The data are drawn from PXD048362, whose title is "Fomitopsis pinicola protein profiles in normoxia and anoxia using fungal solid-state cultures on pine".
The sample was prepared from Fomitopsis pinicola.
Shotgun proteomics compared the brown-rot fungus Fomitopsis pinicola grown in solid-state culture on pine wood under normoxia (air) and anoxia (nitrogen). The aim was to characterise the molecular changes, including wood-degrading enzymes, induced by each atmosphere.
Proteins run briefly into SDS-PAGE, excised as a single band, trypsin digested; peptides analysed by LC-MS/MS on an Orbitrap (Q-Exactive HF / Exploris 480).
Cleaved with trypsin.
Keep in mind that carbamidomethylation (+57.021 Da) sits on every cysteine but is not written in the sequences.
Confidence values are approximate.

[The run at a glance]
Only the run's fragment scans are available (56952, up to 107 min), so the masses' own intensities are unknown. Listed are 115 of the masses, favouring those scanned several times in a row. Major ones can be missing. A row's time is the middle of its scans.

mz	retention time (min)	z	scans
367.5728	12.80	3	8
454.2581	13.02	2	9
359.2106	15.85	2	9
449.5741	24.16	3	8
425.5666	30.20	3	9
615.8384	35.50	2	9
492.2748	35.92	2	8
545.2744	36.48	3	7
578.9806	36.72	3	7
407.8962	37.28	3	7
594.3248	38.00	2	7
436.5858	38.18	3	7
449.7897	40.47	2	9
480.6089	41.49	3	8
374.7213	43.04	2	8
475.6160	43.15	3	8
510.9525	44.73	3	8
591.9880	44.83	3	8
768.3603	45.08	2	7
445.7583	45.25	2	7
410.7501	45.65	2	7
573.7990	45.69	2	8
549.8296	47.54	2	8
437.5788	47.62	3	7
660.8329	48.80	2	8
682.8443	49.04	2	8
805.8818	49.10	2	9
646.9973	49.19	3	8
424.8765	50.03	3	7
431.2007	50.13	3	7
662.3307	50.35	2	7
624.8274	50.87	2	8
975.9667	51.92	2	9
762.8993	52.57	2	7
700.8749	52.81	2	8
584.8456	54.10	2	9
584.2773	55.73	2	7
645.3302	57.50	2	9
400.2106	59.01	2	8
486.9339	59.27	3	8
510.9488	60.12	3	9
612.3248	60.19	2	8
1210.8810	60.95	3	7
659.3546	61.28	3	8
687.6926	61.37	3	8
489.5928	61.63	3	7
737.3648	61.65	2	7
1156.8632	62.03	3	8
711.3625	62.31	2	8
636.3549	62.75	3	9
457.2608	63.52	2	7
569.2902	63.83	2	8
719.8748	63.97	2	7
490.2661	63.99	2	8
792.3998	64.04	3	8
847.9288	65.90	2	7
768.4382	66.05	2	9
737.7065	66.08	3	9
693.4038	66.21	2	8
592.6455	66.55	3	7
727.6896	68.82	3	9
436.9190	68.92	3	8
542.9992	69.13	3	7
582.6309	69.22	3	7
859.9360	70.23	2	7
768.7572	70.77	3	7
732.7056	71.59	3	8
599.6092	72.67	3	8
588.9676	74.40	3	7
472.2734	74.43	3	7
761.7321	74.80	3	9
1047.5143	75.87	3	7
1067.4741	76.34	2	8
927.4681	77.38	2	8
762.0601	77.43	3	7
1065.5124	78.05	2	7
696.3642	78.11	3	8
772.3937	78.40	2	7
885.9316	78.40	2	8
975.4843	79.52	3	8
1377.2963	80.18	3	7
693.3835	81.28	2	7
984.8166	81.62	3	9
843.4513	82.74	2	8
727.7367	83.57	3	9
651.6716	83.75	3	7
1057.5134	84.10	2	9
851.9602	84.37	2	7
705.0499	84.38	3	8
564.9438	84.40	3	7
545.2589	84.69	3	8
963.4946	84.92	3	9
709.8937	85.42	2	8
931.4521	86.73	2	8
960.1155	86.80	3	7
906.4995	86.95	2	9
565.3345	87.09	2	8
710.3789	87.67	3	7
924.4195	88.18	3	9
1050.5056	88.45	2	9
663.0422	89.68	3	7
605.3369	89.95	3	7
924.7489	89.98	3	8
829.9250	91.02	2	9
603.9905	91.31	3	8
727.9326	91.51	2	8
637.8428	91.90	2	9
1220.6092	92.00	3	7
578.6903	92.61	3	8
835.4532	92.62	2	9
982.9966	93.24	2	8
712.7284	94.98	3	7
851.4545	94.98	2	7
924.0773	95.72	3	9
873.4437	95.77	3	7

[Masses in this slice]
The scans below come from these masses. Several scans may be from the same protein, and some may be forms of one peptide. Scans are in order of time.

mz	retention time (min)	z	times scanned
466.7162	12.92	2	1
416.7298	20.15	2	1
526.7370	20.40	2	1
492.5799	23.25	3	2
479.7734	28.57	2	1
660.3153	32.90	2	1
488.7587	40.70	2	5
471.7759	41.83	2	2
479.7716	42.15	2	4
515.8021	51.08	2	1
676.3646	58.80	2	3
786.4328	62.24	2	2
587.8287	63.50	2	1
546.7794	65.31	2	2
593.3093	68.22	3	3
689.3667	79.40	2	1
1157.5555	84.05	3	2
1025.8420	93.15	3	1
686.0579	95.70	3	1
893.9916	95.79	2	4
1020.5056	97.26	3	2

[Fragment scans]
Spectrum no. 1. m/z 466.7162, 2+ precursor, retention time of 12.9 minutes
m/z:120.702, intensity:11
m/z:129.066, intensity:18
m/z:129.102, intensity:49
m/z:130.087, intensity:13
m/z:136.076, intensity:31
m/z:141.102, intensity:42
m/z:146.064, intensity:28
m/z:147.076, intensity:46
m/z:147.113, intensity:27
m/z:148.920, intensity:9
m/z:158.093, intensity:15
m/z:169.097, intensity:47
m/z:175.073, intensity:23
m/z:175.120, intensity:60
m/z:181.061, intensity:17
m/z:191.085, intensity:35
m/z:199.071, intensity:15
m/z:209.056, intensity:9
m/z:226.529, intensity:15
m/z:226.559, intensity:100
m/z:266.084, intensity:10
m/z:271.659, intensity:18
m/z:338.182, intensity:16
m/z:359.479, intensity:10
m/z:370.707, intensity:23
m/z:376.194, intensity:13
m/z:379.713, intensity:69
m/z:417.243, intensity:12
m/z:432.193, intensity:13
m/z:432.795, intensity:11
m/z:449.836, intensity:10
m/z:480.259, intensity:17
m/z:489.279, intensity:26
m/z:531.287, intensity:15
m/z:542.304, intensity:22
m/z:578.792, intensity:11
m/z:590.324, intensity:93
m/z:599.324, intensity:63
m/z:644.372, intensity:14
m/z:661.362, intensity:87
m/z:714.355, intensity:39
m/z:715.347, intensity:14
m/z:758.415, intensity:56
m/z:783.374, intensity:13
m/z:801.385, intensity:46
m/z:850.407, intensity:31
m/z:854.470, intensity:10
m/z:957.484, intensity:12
Peptide: MSDGPNGVR (confidence 0.99)
Protein: beta-glucosidase (FOMPIDRAFT_100966, S8DXL7, Fomitopsis schrenkii)
Fragment assignments:
m/z 158.093: y1-NH3
m/z 175.120: y1
m/z 191.085: a2
m/z 271.659: y5^2
m/z 542.304: y5
m/z 599.324: y6
m/z 714.355: y7
m/z 783.374: y8-H2O
m/z 801.385: y8

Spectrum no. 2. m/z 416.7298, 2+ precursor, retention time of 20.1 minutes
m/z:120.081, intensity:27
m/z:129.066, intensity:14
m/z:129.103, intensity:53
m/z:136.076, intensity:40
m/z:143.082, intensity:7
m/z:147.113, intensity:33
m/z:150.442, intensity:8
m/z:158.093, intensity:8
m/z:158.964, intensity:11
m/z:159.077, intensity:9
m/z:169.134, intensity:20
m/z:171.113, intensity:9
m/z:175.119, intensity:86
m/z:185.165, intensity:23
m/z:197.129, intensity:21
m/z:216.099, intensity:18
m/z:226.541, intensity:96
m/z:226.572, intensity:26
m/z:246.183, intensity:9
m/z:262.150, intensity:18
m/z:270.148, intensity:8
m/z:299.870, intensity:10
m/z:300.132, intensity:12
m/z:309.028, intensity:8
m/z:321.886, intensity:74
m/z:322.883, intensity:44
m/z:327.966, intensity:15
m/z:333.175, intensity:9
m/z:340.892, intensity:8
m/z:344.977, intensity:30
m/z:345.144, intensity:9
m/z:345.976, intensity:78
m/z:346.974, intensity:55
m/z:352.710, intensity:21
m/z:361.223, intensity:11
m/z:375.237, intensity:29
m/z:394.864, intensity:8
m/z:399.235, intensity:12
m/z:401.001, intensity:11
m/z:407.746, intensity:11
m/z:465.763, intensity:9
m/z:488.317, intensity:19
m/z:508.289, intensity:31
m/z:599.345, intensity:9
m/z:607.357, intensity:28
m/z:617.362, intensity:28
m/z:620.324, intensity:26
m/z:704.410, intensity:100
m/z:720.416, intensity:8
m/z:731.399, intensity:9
Peptide: TNELISR (confidence 0.99)
Protein: beta-glucosidase (FOMPIDRAFT_100966, S8DXL7, Fomitopsis schrenkii)
Fragment assignments:
m/z 158.093: y1-NH3
m/z 175.119: y1
m/z 216.099: b2
m/z 262.150: y2
m/z 345.144: b3
m/z 375.237: y3
m/z 488.317: y4
m/z 599.345: y5-H2O
m/z 617.362: y5
m/z 731.399: y6

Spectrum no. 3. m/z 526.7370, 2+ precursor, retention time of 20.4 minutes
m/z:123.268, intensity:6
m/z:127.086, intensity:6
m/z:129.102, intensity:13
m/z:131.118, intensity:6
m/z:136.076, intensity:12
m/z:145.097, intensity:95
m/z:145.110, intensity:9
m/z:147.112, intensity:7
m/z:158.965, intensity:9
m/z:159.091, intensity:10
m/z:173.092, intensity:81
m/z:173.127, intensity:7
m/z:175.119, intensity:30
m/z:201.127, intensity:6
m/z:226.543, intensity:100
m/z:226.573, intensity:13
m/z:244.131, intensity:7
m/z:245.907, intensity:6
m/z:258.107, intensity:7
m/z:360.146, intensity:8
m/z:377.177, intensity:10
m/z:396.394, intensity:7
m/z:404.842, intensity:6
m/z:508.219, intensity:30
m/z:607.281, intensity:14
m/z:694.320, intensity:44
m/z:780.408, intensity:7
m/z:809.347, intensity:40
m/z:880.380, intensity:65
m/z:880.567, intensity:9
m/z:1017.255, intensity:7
Peptide: TAADSVMSDR (confidence 0.99)
Protein: beta-glucosidase (FOMPIDRAFT_100966, S8DXL7, Fomitopsis schrenkii)
Fragment assignments:
m/z 145.097: a2
m/z 173.092: b2
m/z 175.119: y1
m/z 244.131: b3
m/z 258.107: int AAD
m/z 360.146: y3-NH3
m/z 377.177: y3
m/z 508.219: y4
m/z 607.281: y5
m/z 694.320: y6
m/z 809.347: y7
m/z 880.380: y8

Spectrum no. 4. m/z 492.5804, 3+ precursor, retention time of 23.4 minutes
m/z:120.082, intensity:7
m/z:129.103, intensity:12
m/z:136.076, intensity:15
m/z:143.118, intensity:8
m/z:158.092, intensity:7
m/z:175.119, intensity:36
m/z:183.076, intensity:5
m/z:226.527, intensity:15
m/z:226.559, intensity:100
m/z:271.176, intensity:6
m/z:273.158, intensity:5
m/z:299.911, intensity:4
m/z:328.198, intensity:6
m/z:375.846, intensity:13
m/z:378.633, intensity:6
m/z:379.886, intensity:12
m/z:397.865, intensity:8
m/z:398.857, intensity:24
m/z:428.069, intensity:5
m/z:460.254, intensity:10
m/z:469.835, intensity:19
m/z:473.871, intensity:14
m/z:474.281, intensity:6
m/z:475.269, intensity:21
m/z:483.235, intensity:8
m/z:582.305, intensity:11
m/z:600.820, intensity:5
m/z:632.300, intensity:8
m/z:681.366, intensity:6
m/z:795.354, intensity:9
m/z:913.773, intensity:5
Peptide: RNPDVVYGDGVER (confidence 0.99)
Protein: beta-glucosidase (FOMPIDRAFT_100966, S8DXL7, Fomitopsis schrenkii)
Fragment assignments:
m/z 136.076: imm(Y)
m/z 158.092: y1-NH3
m/z 175.119: y1
m/z 460.254: y4
m/z 483.235: b4
m/z 582.305: b5
m/z 632.300: y6
m/z 681.366: b6
m/z 795.354: y7

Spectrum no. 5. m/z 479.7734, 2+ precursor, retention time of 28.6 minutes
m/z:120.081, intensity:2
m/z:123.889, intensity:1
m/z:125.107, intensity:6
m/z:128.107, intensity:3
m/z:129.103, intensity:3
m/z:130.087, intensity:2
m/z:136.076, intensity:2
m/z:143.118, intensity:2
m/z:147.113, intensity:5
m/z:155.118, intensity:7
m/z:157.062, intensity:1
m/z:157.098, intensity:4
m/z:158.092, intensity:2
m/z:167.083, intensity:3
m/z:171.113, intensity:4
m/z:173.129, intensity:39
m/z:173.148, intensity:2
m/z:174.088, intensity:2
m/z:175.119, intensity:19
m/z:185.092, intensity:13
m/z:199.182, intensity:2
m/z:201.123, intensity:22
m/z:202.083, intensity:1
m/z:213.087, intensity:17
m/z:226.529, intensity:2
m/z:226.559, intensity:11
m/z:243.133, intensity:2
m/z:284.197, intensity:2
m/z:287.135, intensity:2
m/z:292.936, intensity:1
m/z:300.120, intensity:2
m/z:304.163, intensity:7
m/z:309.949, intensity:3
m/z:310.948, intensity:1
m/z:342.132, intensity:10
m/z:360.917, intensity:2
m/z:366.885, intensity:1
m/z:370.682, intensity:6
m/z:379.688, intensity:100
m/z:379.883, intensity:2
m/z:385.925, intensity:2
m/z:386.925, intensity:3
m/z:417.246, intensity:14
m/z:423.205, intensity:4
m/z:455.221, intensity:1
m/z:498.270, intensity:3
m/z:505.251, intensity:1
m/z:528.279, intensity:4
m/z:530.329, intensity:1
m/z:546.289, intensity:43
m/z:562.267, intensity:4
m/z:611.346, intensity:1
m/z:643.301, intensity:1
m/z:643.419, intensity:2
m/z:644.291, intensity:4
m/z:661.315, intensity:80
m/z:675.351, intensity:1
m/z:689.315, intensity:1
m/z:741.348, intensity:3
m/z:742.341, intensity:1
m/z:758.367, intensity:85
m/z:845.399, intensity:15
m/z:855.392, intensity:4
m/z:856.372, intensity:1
Peptide: VALIGPNM[Oxidation]K (confidence 0.90)
Protein: beta-glucosidase (FOMPIDRAFT_100966, S8DXL7, Fomitopsis schrenkii)
Fragment assignments:
m/z 129.103: y1-H2O
m/z 130.087: y1-NH3
m/z 143.118: a2
m/z 147.113: y1
m/z 171.113: b2
m/z 284.197: b3
m/z 498.270: y5-CH4SO
m/z 562.267: y5
m/z 675.351: y6

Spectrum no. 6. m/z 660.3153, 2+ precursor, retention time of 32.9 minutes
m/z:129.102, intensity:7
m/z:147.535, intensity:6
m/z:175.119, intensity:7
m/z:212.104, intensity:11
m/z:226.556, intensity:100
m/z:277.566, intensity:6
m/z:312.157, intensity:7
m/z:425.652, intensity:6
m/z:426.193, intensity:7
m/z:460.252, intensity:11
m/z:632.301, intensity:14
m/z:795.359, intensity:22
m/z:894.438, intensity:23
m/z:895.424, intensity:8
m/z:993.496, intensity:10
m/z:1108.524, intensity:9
Compared with scan 4, this peptide measures about 156.10 Da lighter. The peaks in common include that scan's y1, y4, y6 and y7. Shifted by that mass: that scan's b5 to 426.193 (b4 here).
Peptide: NPDVVYGDGVER (confidence 0.99)
Protein: beta-glucosidase (FOMPIDRAFT_100966, S8DXL7, Fomitopsis schrenkii)
Fragment assignments:
m/z 175.119: y1
m/z 212.104: b2
m/z 312.157: int PDV
m/z 426.193: b4
m/z 460.252: y4
m/z 632.301: y6
m/z 795.359: y7
m/z 894.438: y8
m/z 993.496: y9
m/z 1108.524: y10

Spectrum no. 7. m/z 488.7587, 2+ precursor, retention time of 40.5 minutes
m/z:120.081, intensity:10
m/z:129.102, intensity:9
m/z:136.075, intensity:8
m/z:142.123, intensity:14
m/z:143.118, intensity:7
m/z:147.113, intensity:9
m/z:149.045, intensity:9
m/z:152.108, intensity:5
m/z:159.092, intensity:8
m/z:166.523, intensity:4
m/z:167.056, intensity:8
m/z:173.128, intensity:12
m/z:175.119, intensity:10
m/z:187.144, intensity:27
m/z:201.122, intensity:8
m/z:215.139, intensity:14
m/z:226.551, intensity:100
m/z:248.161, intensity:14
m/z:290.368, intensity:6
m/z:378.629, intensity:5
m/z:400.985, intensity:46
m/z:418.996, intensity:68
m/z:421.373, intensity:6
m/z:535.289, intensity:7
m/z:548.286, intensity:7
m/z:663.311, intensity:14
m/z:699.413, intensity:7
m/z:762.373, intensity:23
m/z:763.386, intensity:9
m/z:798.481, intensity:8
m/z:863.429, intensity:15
Peptide: LTVDNWTK (confidence 0.99)
Protein: beta-glucosidase (FOMPIDRAFT_100966, S8DXL7, Fomitopsis schrenkii)
Fragment assignments:
m/z 129.102: y1-H2O
m/z 147.113: y1
m/z 159.092: imm(W)
m/z 187.144: a2
m/z 215.139: b2
m/z 248.161: y2
m/z 548.286: y4
m/z 663.311: y5
m/z 762.373: y6
m/z 863.429: y7

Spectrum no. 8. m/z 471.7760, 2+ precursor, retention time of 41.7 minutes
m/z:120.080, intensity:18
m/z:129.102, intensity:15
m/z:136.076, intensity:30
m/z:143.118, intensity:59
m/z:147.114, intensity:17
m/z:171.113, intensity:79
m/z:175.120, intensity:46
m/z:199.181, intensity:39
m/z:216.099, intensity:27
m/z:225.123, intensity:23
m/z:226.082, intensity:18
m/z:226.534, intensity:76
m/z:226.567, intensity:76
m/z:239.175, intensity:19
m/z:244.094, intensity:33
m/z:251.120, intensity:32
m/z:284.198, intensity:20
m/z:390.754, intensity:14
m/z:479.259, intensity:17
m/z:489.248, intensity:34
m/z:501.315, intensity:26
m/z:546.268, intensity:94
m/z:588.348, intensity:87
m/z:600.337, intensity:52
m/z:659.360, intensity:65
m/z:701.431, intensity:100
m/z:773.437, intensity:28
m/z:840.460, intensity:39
Relative to scan 5, this peptide measures about 15.99 Da lighter. The peaks in common include that scan's b2, b3 and y1. Shifted by that mass: scan 5's y5 to 546.268, y6 to 659.360.
Peptide: VALIGPNMK (confidence 0.99)
Protein: beta-glucosidase (FOMPIDRAFT_100966, S8DXL7, Fomitopsis schrenkii)
Fragment assignments:
m/z 129.102: y1-H2O
m/z 143.118: a2
m/z 147.114: y1
m/z 171.113: b2
m/z 284.198: b3
m/z 489.248: y4
m/z 546.268: y5
m/z 659.360: y6

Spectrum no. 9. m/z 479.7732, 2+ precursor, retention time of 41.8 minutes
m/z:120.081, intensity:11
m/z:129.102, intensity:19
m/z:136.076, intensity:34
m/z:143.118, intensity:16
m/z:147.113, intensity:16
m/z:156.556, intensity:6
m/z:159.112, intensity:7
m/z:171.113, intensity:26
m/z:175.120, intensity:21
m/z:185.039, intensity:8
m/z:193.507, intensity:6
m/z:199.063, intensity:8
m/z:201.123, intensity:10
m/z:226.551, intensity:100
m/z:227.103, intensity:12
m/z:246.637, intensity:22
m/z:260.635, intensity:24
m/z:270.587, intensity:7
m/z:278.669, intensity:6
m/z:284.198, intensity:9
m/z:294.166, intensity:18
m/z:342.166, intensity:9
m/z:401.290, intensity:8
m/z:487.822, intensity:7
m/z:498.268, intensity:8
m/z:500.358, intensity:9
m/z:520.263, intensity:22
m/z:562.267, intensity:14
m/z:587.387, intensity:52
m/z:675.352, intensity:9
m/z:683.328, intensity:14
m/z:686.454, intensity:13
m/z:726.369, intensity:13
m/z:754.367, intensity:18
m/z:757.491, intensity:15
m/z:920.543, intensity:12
The same precursor as scan 5, but 13 min later. Shared peaks include that scan's b2, b3, y1, y5 and y6.
Peptide: VALIGPNM[Oxidation]K (confidence 0.90)
Protein: beta-glucosidase (FOMPIDRAFT_100966, S8DXL7, Fomitopsis schrenkii)
Fragment assignments:
m/z 129.102: y1-H2O
m/z 143.118: a2
m/z 147.113: y1
m/z 171.113: b2
m/z 284.198: b3
m/z 498.268: y5-CH4SO
m/z 562.267: y5
m/z 675.352: y6
Further peaks fit a co-eluting peptide: RHPEYAVSVLLR (3+), giving y1 175.120, b2 294.166, y3 401.290, y4 500.358, b4 520.263, y5 587.387, b5 683.328, y6 686.454, b6 754.367, y7 757.491

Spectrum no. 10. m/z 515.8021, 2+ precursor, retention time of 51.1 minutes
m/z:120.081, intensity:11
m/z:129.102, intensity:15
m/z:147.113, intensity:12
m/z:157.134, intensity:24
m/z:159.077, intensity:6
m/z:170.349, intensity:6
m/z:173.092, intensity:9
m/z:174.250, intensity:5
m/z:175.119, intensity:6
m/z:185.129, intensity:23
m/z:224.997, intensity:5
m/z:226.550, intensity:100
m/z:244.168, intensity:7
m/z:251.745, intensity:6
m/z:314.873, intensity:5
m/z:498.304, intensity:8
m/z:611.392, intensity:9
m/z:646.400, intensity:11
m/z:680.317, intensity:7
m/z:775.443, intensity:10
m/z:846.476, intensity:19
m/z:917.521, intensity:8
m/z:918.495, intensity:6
Peptide: LAAEGMVVLK (confidence 0.99)
Protein: beta-glucosidase (FOMPIDRAFT_100966, S8DXL7, Fomitopsis schrenkii)
Fragment assignments:
m/z 129.102: y1-H2O
m/z 147.113: y1
m/z 157.134: a2
m/z 185.129: b2
m/z 646.400: y6
m/z 775.443: y7
m/z 846.476: y8
m/z 917.521: y9

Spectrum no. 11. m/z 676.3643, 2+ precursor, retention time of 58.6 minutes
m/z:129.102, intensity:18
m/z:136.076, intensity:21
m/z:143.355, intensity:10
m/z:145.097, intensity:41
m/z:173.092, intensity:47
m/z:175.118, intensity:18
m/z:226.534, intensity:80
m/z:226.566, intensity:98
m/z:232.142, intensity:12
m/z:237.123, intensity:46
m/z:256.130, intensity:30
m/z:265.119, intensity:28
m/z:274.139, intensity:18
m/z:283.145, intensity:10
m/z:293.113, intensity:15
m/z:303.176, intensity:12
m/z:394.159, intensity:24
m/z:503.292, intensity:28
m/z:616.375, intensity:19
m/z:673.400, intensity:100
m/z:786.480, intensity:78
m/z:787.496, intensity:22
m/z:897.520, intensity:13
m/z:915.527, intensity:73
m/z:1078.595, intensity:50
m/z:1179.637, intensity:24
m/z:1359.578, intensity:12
Peptide: TATYELGLTVAGR (confidence 0.99)
Protein: beta-glucosidase (FOMPIDRAFT_100966, S8DXL7, Fomitopsis schrenkii)
Fragment assignments:
m/z 136.076: imm(Y)
m/z 145.097: a2
m/z 173.092: b2
m/z 175.118: y1
m/z 232.142: y2
m/z 237.123: int TY-CO
m/z 256.130: b3-H2O
m/z 265.119: int TY
m/z 274.139: b3
m/z 293.113: int YE
m/z 303.176: y3
m/z 394.159: int TYE
m/z 503.292: y5
m/z 616.375: y6
m/z 673.400: y7
m/z 786.480: y8
m/z 897.520: y9-H2O
m/z 915.527: y9
m/z 1078.595: y10
m/z 1179.637: y11

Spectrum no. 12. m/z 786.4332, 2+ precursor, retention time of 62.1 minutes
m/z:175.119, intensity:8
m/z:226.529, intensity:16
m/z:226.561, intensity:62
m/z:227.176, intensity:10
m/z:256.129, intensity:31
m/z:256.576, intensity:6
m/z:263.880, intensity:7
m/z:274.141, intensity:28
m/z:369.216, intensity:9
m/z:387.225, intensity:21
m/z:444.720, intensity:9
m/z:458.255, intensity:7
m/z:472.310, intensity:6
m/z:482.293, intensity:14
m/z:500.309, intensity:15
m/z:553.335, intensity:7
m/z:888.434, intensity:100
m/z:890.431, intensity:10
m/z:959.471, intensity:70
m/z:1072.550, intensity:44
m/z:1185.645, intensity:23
Peptide: SSVILLAPTCNIQR (confidence 0.90)
Protein: beta-glucosidase (FOMPIDRAFT_100966, S8DXL7, Fomitopsis schrenkii)
Fragment assignments:
m/z 175.119: y1
m/z 227.176: int IL
m/z 256.129: b3-H2O
m/z 274.141: b3
m/z 369.216: b4-H2O
m/z 387.225: b4
m/z 444.720: y7^2
m/z 472.310: a5
m/z 482.293: b5-H2O
m/z 500.309: b5
m/z 888.434: y7
m/z 959.471: y8
m/z 1072.550: y9
m/z 1185.645: y10

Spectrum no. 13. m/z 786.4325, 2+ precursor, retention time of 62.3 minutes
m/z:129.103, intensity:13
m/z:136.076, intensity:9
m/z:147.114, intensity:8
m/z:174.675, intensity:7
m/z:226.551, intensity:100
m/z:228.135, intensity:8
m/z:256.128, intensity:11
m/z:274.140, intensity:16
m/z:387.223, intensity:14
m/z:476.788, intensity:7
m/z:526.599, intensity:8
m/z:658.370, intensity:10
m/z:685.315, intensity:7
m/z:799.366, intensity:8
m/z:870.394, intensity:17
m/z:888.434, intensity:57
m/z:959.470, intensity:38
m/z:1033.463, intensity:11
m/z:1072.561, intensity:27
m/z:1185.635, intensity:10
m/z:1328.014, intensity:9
The same precursor as scan 12 and at about the same time. Shared peaks include scan 12's b3, b4, y7, y8, y9 and y10.
Peptide: SSVILLAPTCNIQR (confidence 0.90)
Protein: beta-glucosidase (FOMPIDRAFT_100966, S8DXL7, Fomitopsis schrenkii)
Fragment assignments:
m/z 228.135: int NI
m/z 256.128: b3-H2O
m/z 274.140: b3
m/z 387.223: b4
m/z 888.434: y7
m/z 959.470: y8
m/z 1072.561: y9
m/z 1185.635: y10

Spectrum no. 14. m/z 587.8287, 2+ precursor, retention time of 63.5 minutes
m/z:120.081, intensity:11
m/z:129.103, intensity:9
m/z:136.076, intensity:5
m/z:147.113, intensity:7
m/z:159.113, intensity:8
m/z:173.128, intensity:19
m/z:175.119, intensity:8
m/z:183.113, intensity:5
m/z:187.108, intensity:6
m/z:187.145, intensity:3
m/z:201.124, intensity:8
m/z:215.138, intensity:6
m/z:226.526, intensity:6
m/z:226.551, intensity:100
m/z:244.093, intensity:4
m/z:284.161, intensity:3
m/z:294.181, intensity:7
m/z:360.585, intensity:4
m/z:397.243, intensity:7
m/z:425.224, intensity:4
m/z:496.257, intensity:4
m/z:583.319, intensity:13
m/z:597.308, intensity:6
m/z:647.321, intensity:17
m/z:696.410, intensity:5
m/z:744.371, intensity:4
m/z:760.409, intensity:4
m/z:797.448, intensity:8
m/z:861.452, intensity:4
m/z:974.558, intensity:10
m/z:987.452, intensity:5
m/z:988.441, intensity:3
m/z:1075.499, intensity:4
Peptide: LSLTLPVM[Oxidation]ER (confidence 0.99)
Protein: beta-glucosidase (FOMPIDRAFT_100966, S8DXL7, Fomitopsis schrenkii)
Fragment assignments:
m/z 173.128: a2
m/z 175.119: y1
m/z 183.113: b2-H2O
m/z 201.124: b2
m/z 397.243: b4-H2O
m/z 583.319: y5-CH4SO
m/z 647.321: y5
m/z 696.410: y6-CH4SO
m/z 760.409: y6
m/z 797.448: y7-CH4SO
m/z 861.452: y7

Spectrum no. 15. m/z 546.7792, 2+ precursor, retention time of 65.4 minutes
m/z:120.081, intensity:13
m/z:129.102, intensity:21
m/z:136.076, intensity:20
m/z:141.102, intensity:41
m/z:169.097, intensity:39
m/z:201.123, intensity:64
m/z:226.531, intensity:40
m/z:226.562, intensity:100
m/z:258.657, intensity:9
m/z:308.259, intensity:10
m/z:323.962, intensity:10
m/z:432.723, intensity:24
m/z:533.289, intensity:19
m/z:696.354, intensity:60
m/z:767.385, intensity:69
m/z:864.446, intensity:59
Peptide: DIPAYLNMR (confidence 0.99)
Protein: beta-glucosidase (FOMPIDRAFT_100966, S8DXL7, Fomitopsis schrenkii)
Fragment assignments:
m/z 136.076: imm(Y)
m/z 141.102: int PA-CO
m/z 169.097: int PA
m/z 201.123: a2
m/z 432.723: y7^2
m/z 533.289: y4
m/z 696.354: y5
m/z 767.385: y6
m/z 864.446: y7

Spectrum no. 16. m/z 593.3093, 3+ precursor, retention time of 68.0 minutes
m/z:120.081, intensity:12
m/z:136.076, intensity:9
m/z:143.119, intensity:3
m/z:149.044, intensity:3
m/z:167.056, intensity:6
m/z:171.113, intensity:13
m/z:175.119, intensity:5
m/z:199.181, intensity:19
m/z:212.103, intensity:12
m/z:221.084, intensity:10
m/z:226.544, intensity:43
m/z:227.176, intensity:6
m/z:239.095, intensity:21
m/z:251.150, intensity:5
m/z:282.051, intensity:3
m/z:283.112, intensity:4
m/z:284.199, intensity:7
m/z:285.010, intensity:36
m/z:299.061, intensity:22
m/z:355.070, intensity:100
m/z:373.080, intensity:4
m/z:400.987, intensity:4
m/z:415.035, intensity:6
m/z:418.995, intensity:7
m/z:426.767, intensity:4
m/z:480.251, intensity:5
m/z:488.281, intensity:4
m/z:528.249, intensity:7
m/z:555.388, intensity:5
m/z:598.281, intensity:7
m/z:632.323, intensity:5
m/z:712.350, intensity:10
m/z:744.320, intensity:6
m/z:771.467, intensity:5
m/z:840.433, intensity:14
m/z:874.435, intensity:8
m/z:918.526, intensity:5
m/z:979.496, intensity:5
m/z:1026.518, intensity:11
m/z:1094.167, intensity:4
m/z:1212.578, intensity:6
Peptide: LLGAPNWWNTHAIER (confidence 0.99)
Protein: beta-glucosidase (FOMPIDRAFT_100966, S8DXL7, Fomitopsis schrenkii)
Fragment assignments:
m/z 175.119: y1
m/z 199.181: a2
m/z 227.176: b2
m/z 284.199: b3
m/z 488.281: y4
m/z 598.281: y9-NH3^2
m/z 712.350: y11^2
m/z 840.433: y7
m/z 1026.518: y8
m/z 1212.578: y9

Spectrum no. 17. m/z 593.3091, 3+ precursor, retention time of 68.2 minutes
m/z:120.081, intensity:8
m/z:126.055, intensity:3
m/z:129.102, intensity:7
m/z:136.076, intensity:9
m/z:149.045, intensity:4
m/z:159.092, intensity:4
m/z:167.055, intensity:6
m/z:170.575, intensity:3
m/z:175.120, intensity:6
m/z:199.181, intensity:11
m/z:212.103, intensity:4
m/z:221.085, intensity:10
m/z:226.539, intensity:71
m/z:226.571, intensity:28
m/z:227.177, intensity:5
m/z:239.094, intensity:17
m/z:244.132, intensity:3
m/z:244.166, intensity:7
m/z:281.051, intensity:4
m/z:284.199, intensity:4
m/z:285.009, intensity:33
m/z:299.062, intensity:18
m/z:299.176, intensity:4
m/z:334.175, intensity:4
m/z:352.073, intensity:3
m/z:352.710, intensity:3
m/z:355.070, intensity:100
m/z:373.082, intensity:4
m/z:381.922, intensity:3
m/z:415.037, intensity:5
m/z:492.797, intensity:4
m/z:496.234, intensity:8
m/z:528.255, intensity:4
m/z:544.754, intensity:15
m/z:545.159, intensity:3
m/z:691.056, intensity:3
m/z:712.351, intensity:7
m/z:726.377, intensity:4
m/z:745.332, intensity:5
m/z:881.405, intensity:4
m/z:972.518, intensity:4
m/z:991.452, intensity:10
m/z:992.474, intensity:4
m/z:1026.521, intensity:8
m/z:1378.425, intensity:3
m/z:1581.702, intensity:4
Same precursor as scan 16 and at about the same time. Recurring here: that scan's b2, b3, y1, y8 and y11^2.
Peptide: LLGAPNWWNTHAIER (confidence 0.90)
Protein: beta-glucosidase (FOMPIDRAFT_100966, S8DXL7, Fomitopsis schrenkii)
Fragment assignments:
m/z 159.092: imm(W)
m/z 175.120: y1
m/z 199.181: a2
m/z 227.177: b2
m/z 284.199: b3
m/z 712.351: y11^2
m/z 1026.521: y8

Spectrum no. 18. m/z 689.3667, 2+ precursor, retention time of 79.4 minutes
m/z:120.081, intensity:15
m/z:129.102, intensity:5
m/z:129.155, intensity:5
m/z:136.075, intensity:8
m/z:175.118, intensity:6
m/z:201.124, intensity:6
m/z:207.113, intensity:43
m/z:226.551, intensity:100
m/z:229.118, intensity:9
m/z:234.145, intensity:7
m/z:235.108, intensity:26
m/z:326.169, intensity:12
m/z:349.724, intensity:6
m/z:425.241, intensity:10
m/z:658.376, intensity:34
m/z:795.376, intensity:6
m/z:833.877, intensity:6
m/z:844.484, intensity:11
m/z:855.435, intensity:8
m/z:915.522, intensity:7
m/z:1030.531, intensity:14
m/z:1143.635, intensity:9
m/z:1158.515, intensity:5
Peptide: SFLDASVPDLVSK (confidence 0.99)
Protein: beta-glucosidase (FOMPIDRAFT_100966, S8DXL7, Fomitopsis schrenkii)
Fragment assignments:
m/z 120.081: imm(F)
m/z 129.102: y1-H2O
m/z 201.124: int LD-CO
m/z 207.113: a2
m/z 229.118: int LD
m/z 234.145: y2
m/z 235.108: b2
m/z 326.169: int PDL
m/z 425.241: int VPDL
m/z 658.376: y6
m/z 844.484: y8
m/z 915.522: y9
m/z 1030.531: y10
m/z 1143.635: y11

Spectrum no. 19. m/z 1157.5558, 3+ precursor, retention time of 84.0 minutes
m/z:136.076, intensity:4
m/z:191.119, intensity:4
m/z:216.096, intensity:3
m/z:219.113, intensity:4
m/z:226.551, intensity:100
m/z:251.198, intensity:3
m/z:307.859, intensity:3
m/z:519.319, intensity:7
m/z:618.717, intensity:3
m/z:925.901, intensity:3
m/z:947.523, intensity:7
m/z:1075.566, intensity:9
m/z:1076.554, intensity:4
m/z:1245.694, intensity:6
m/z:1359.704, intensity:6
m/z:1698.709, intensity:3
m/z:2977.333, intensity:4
Peptide: AFESFSEDPHLSGTMAAAYVNGLQSQNVASTIK (confidence 0.60)
Protein: beta-glucosidase (FOMPIDRAFT_100966, S8DXL7, Fomitopsis schrenkii), if the peptide is right
Fragment assignments:
m/z 136.076: imm(Y)
m/z 191.119: a2
m/z 219.113: b2
m/z 519.319: y5
m/z 947.523: y9
m/z 1075.566: y10
m/z 1245.694: y12
m/z 1359.704: y13

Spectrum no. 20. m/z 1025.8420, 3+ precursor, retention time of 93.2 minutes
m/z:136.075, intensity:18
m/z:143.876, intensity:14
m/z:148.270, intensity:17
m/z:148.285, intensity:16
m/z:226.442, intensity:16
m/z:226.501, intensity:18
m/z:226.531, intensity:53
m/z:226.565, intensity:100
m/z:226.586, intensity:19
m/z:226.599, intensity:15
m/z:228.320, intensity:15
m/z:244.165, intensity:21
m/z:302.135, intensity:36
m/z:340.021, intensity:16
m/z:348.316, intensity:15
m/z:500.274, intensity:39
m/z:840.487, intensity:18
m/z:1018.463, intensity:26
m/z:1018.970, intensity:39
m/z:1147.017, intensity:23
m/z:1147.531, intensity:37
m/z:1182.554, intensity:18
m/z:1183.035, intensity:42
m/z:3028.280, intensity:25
Peptide: SDVVVLVAGLSPDWESEGFDRPTLDM[Oxidation]PK (confidence 0.90)
Protein: beta-glucosidase (FOMPIDRAFT_100966, S8DXL7, Fomitopsis schrenkii)
Fragment assignments:
m/z 244.165: y2
m/z 302.135: b3
m/z 500.274: b5
m/z 840.487: b9
m/z 1018.463: y17^2
m/z 1018.970: y17^2 iso1
m/z 1147.017: y20^2
m/z 1182.554: y21^2

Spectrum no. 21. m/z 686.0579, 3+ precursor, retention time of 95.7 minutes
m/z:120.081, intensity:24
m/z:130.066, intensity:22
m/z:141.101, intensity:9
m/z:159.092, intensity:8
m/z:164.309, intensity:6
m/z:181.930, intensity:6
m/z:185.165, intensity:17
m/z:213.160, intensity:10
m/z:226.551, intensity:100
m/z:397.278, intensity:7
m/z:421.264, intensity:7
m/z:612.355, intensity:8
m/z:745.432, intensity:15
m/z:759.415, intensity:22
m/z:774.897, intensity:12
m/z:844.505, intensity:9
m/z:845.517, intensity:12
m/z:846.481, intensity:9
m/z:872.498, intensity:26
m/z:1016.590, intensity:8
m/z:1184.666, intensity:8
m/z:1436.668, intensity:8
Peptide: IRLNDFLPAGLTPTWTIK (confidence 0.90)
Protein: beta-glucosidase (FOMPIDRAFT_100966, S8DXL7, Fomitopsis schrenkii)
Fragment assignments:
m/z 120.081: imm(F)
m/z 159.092: imm(W)
m/z 612.355: b5
m/z 745.432: y6
m/z 759.415: b6
m/z 846.481: y7
m/z 872.498: b7
m/z 1016.590: y9
m/z 1184.666: y11

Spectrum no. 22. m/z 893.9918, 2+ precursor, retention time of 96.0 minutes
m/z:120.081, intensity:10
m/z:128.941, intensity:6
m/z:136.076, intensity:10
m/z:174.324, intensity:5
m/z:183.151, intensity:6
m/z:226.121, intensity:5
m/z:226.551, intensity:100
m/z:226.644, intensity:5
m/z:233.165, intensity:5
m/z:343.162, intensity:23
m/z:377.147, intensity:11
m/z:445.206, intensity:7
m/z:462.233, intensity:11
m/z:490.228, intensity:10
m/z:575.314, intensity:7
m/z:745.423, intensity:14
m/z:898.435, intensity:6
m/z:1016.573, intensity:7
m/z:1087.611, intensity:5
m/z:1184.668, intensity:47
Relative to scan 21, this peptide measures about 269.18 Da lighter. Recurring here: that scan's y6, y9 and y11. Shifted by that mass: that scan's b5 to 343.162 (b3 here), b6 to 490.228 (b4 here).
Peptide: LNDFLPAGLTPTWTIK (confidence 0.90)
Protein: beta-glucosidase (FOMPIDRAFT_100966, S8DXL7, Fomitopsis schrenkii)
Fragment assignments:
m/z 120.081: imm(F)
m/z 343.162: b3
m/z 377.147: int NDF
m/z 462.233: a4
m/z 490.228: b4
m/z 745.423: y6
m/z 1016.573: y9
m/z 1087.611: y10
m/z 1184.668: y11

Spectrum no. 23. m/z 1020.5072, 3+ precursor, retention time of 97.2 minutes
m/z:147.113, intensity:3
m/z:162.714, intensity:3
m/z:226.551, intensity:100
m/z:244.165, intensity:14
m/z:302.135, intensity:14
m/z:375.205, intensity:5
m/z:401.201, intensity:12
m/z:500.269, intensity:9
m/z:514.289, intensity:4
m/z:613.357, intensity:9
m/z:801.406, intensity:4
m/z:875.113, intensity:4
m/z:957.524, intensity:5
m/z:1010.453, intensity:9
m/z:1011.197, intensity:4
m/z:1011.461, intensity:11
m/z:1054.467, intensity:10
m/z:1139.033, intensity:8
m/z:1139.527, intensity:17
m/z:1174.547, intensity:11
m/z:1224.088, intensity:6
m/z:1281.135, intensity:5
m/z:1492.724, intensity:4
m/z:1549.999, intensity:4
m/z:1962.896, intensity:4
Against scan 20, the neutral mass is about 16.00 Da lighter. Recurring here: scan 20's b3, b5 and y2. Shifted by that mass, divided by the ion's charge: scan 20's y17^2 to 1010.453, y20^2 to 1139.033, y21^2 to 1174.547.
Peptide: SDVVVLVAGLSPDWESEGFDRPTLDMPK (confidence 0.90)
Protein: beta-glucosidase (FOMPIDRAFT_100966, S8DXL7, Fomitopsis schrenkii)
Fragment assignments:
m/z 147.113: y1
m/z 244.165: y2
m/z 302.135: b3
m/z 375.205: y3
m/z 401.201: b4
m/z 500.269: b5
m/z 613.357: b6
m/z 801.406: y7
m/z 957.524: y8
m/z 1010.453: y17^2
m/z 1139.033: y20^2
m/z 1139.527: y20^2 iso1
m/z 1174.547: y21^2
m/z 1224.088: y22^2
m/z 1492.724: y13

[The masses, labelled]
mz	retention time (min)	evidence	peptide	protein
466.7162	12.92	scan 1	MSDGPNGVR	beta-glucosidase (S8DXL7)
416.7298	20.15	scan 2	TNELISR	beta-glucosidase (S8DXL7)
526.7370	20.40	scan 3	TAADSVMSDR	beta-glucosidase (S8DXL7)
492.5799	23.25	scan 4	RNPDVVYGDGVER	beta-glucosidase (S8DXL7)
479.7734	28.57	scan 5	VALIGPNM[Oxidation]K	beta-glucosidase (S8DXL7)
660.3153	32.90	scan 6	NPDVVYGDGVER	beta-glucosidase (S8DXL7)
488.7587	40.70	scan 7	LTVDNWTK	beta-glucosidase (S8DXL7)
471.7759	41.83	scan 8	VALIGPNMK	beta-glucosidase (S8DXL7)
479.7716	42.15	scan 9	VALIGPNM[Oxidation]K	beta-glucosidase (S8DXL7)
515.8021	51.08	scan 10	LAAEGMVVLK	beta-glucosidase (S8DXL7)
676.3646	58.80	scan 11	TATYELGLTVAGR	beta-glucosidase (S8DXL7)
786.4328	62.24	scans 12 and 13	SSVILLAPTCNIQR	beta-glucosidase (S8DXL7)
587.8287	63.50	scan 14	LSLTLPVM[Oxidation]ER	beta-glucosidase (S8DXL7)
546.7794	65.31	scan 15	DIPAYLNMR	beta-glucosidase (S8DXL7)
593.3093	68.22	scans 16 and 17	LLGAPNWWNTHAIER	beta-glucosidase (S8DXL7)
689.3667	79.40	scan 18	SFLDASVPDLVSK	beta-glucosidase (S8DXL7)
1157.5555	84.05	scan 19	AFESFSEDPHLSGTMAAAYVNGLQSQNVASTIK (uncertain)	beta-glucosidase (S8DXL7), if the peptide is right
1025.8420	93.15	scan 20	SDVVVLVAGLSPDWESEGFDRPTLDM[Oxidation]PK	beta-glucosidase (S8DXL7)
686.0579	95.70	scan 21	IRLNDFLPAGLTPTWTIK	beta-glucosidase (S8DXL7)
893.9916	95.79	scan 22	LNDFLPAGLTPTWTIK	beta-glucosidase (S8DXL7)
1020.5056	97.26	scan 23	SDVVVLVAGLSPDWESEGFDRPTLDMPK	beta-glucosidase (S8DXL7)

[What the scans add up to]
- Scans 1, 2, 3, 4, 5, 6, 7, 8, 9, 10, 11, 12, 13, 14, 15, 16, 17, 18, 20, 21, 22 and 23: 17 peptides of beta-glucosidase (FOMPIDRAFT_100966, S8DXL7, Fomitopsis schrenkii). These scans cover residues 7-19, 28-42, 50-58, 101-114, 165-174, 294-306, 320-329, 347-355, 445-462, 472-484, 493-500, 579-606, 608-614 and 671-689 of its 854 residues. Scan 19 may belong here too.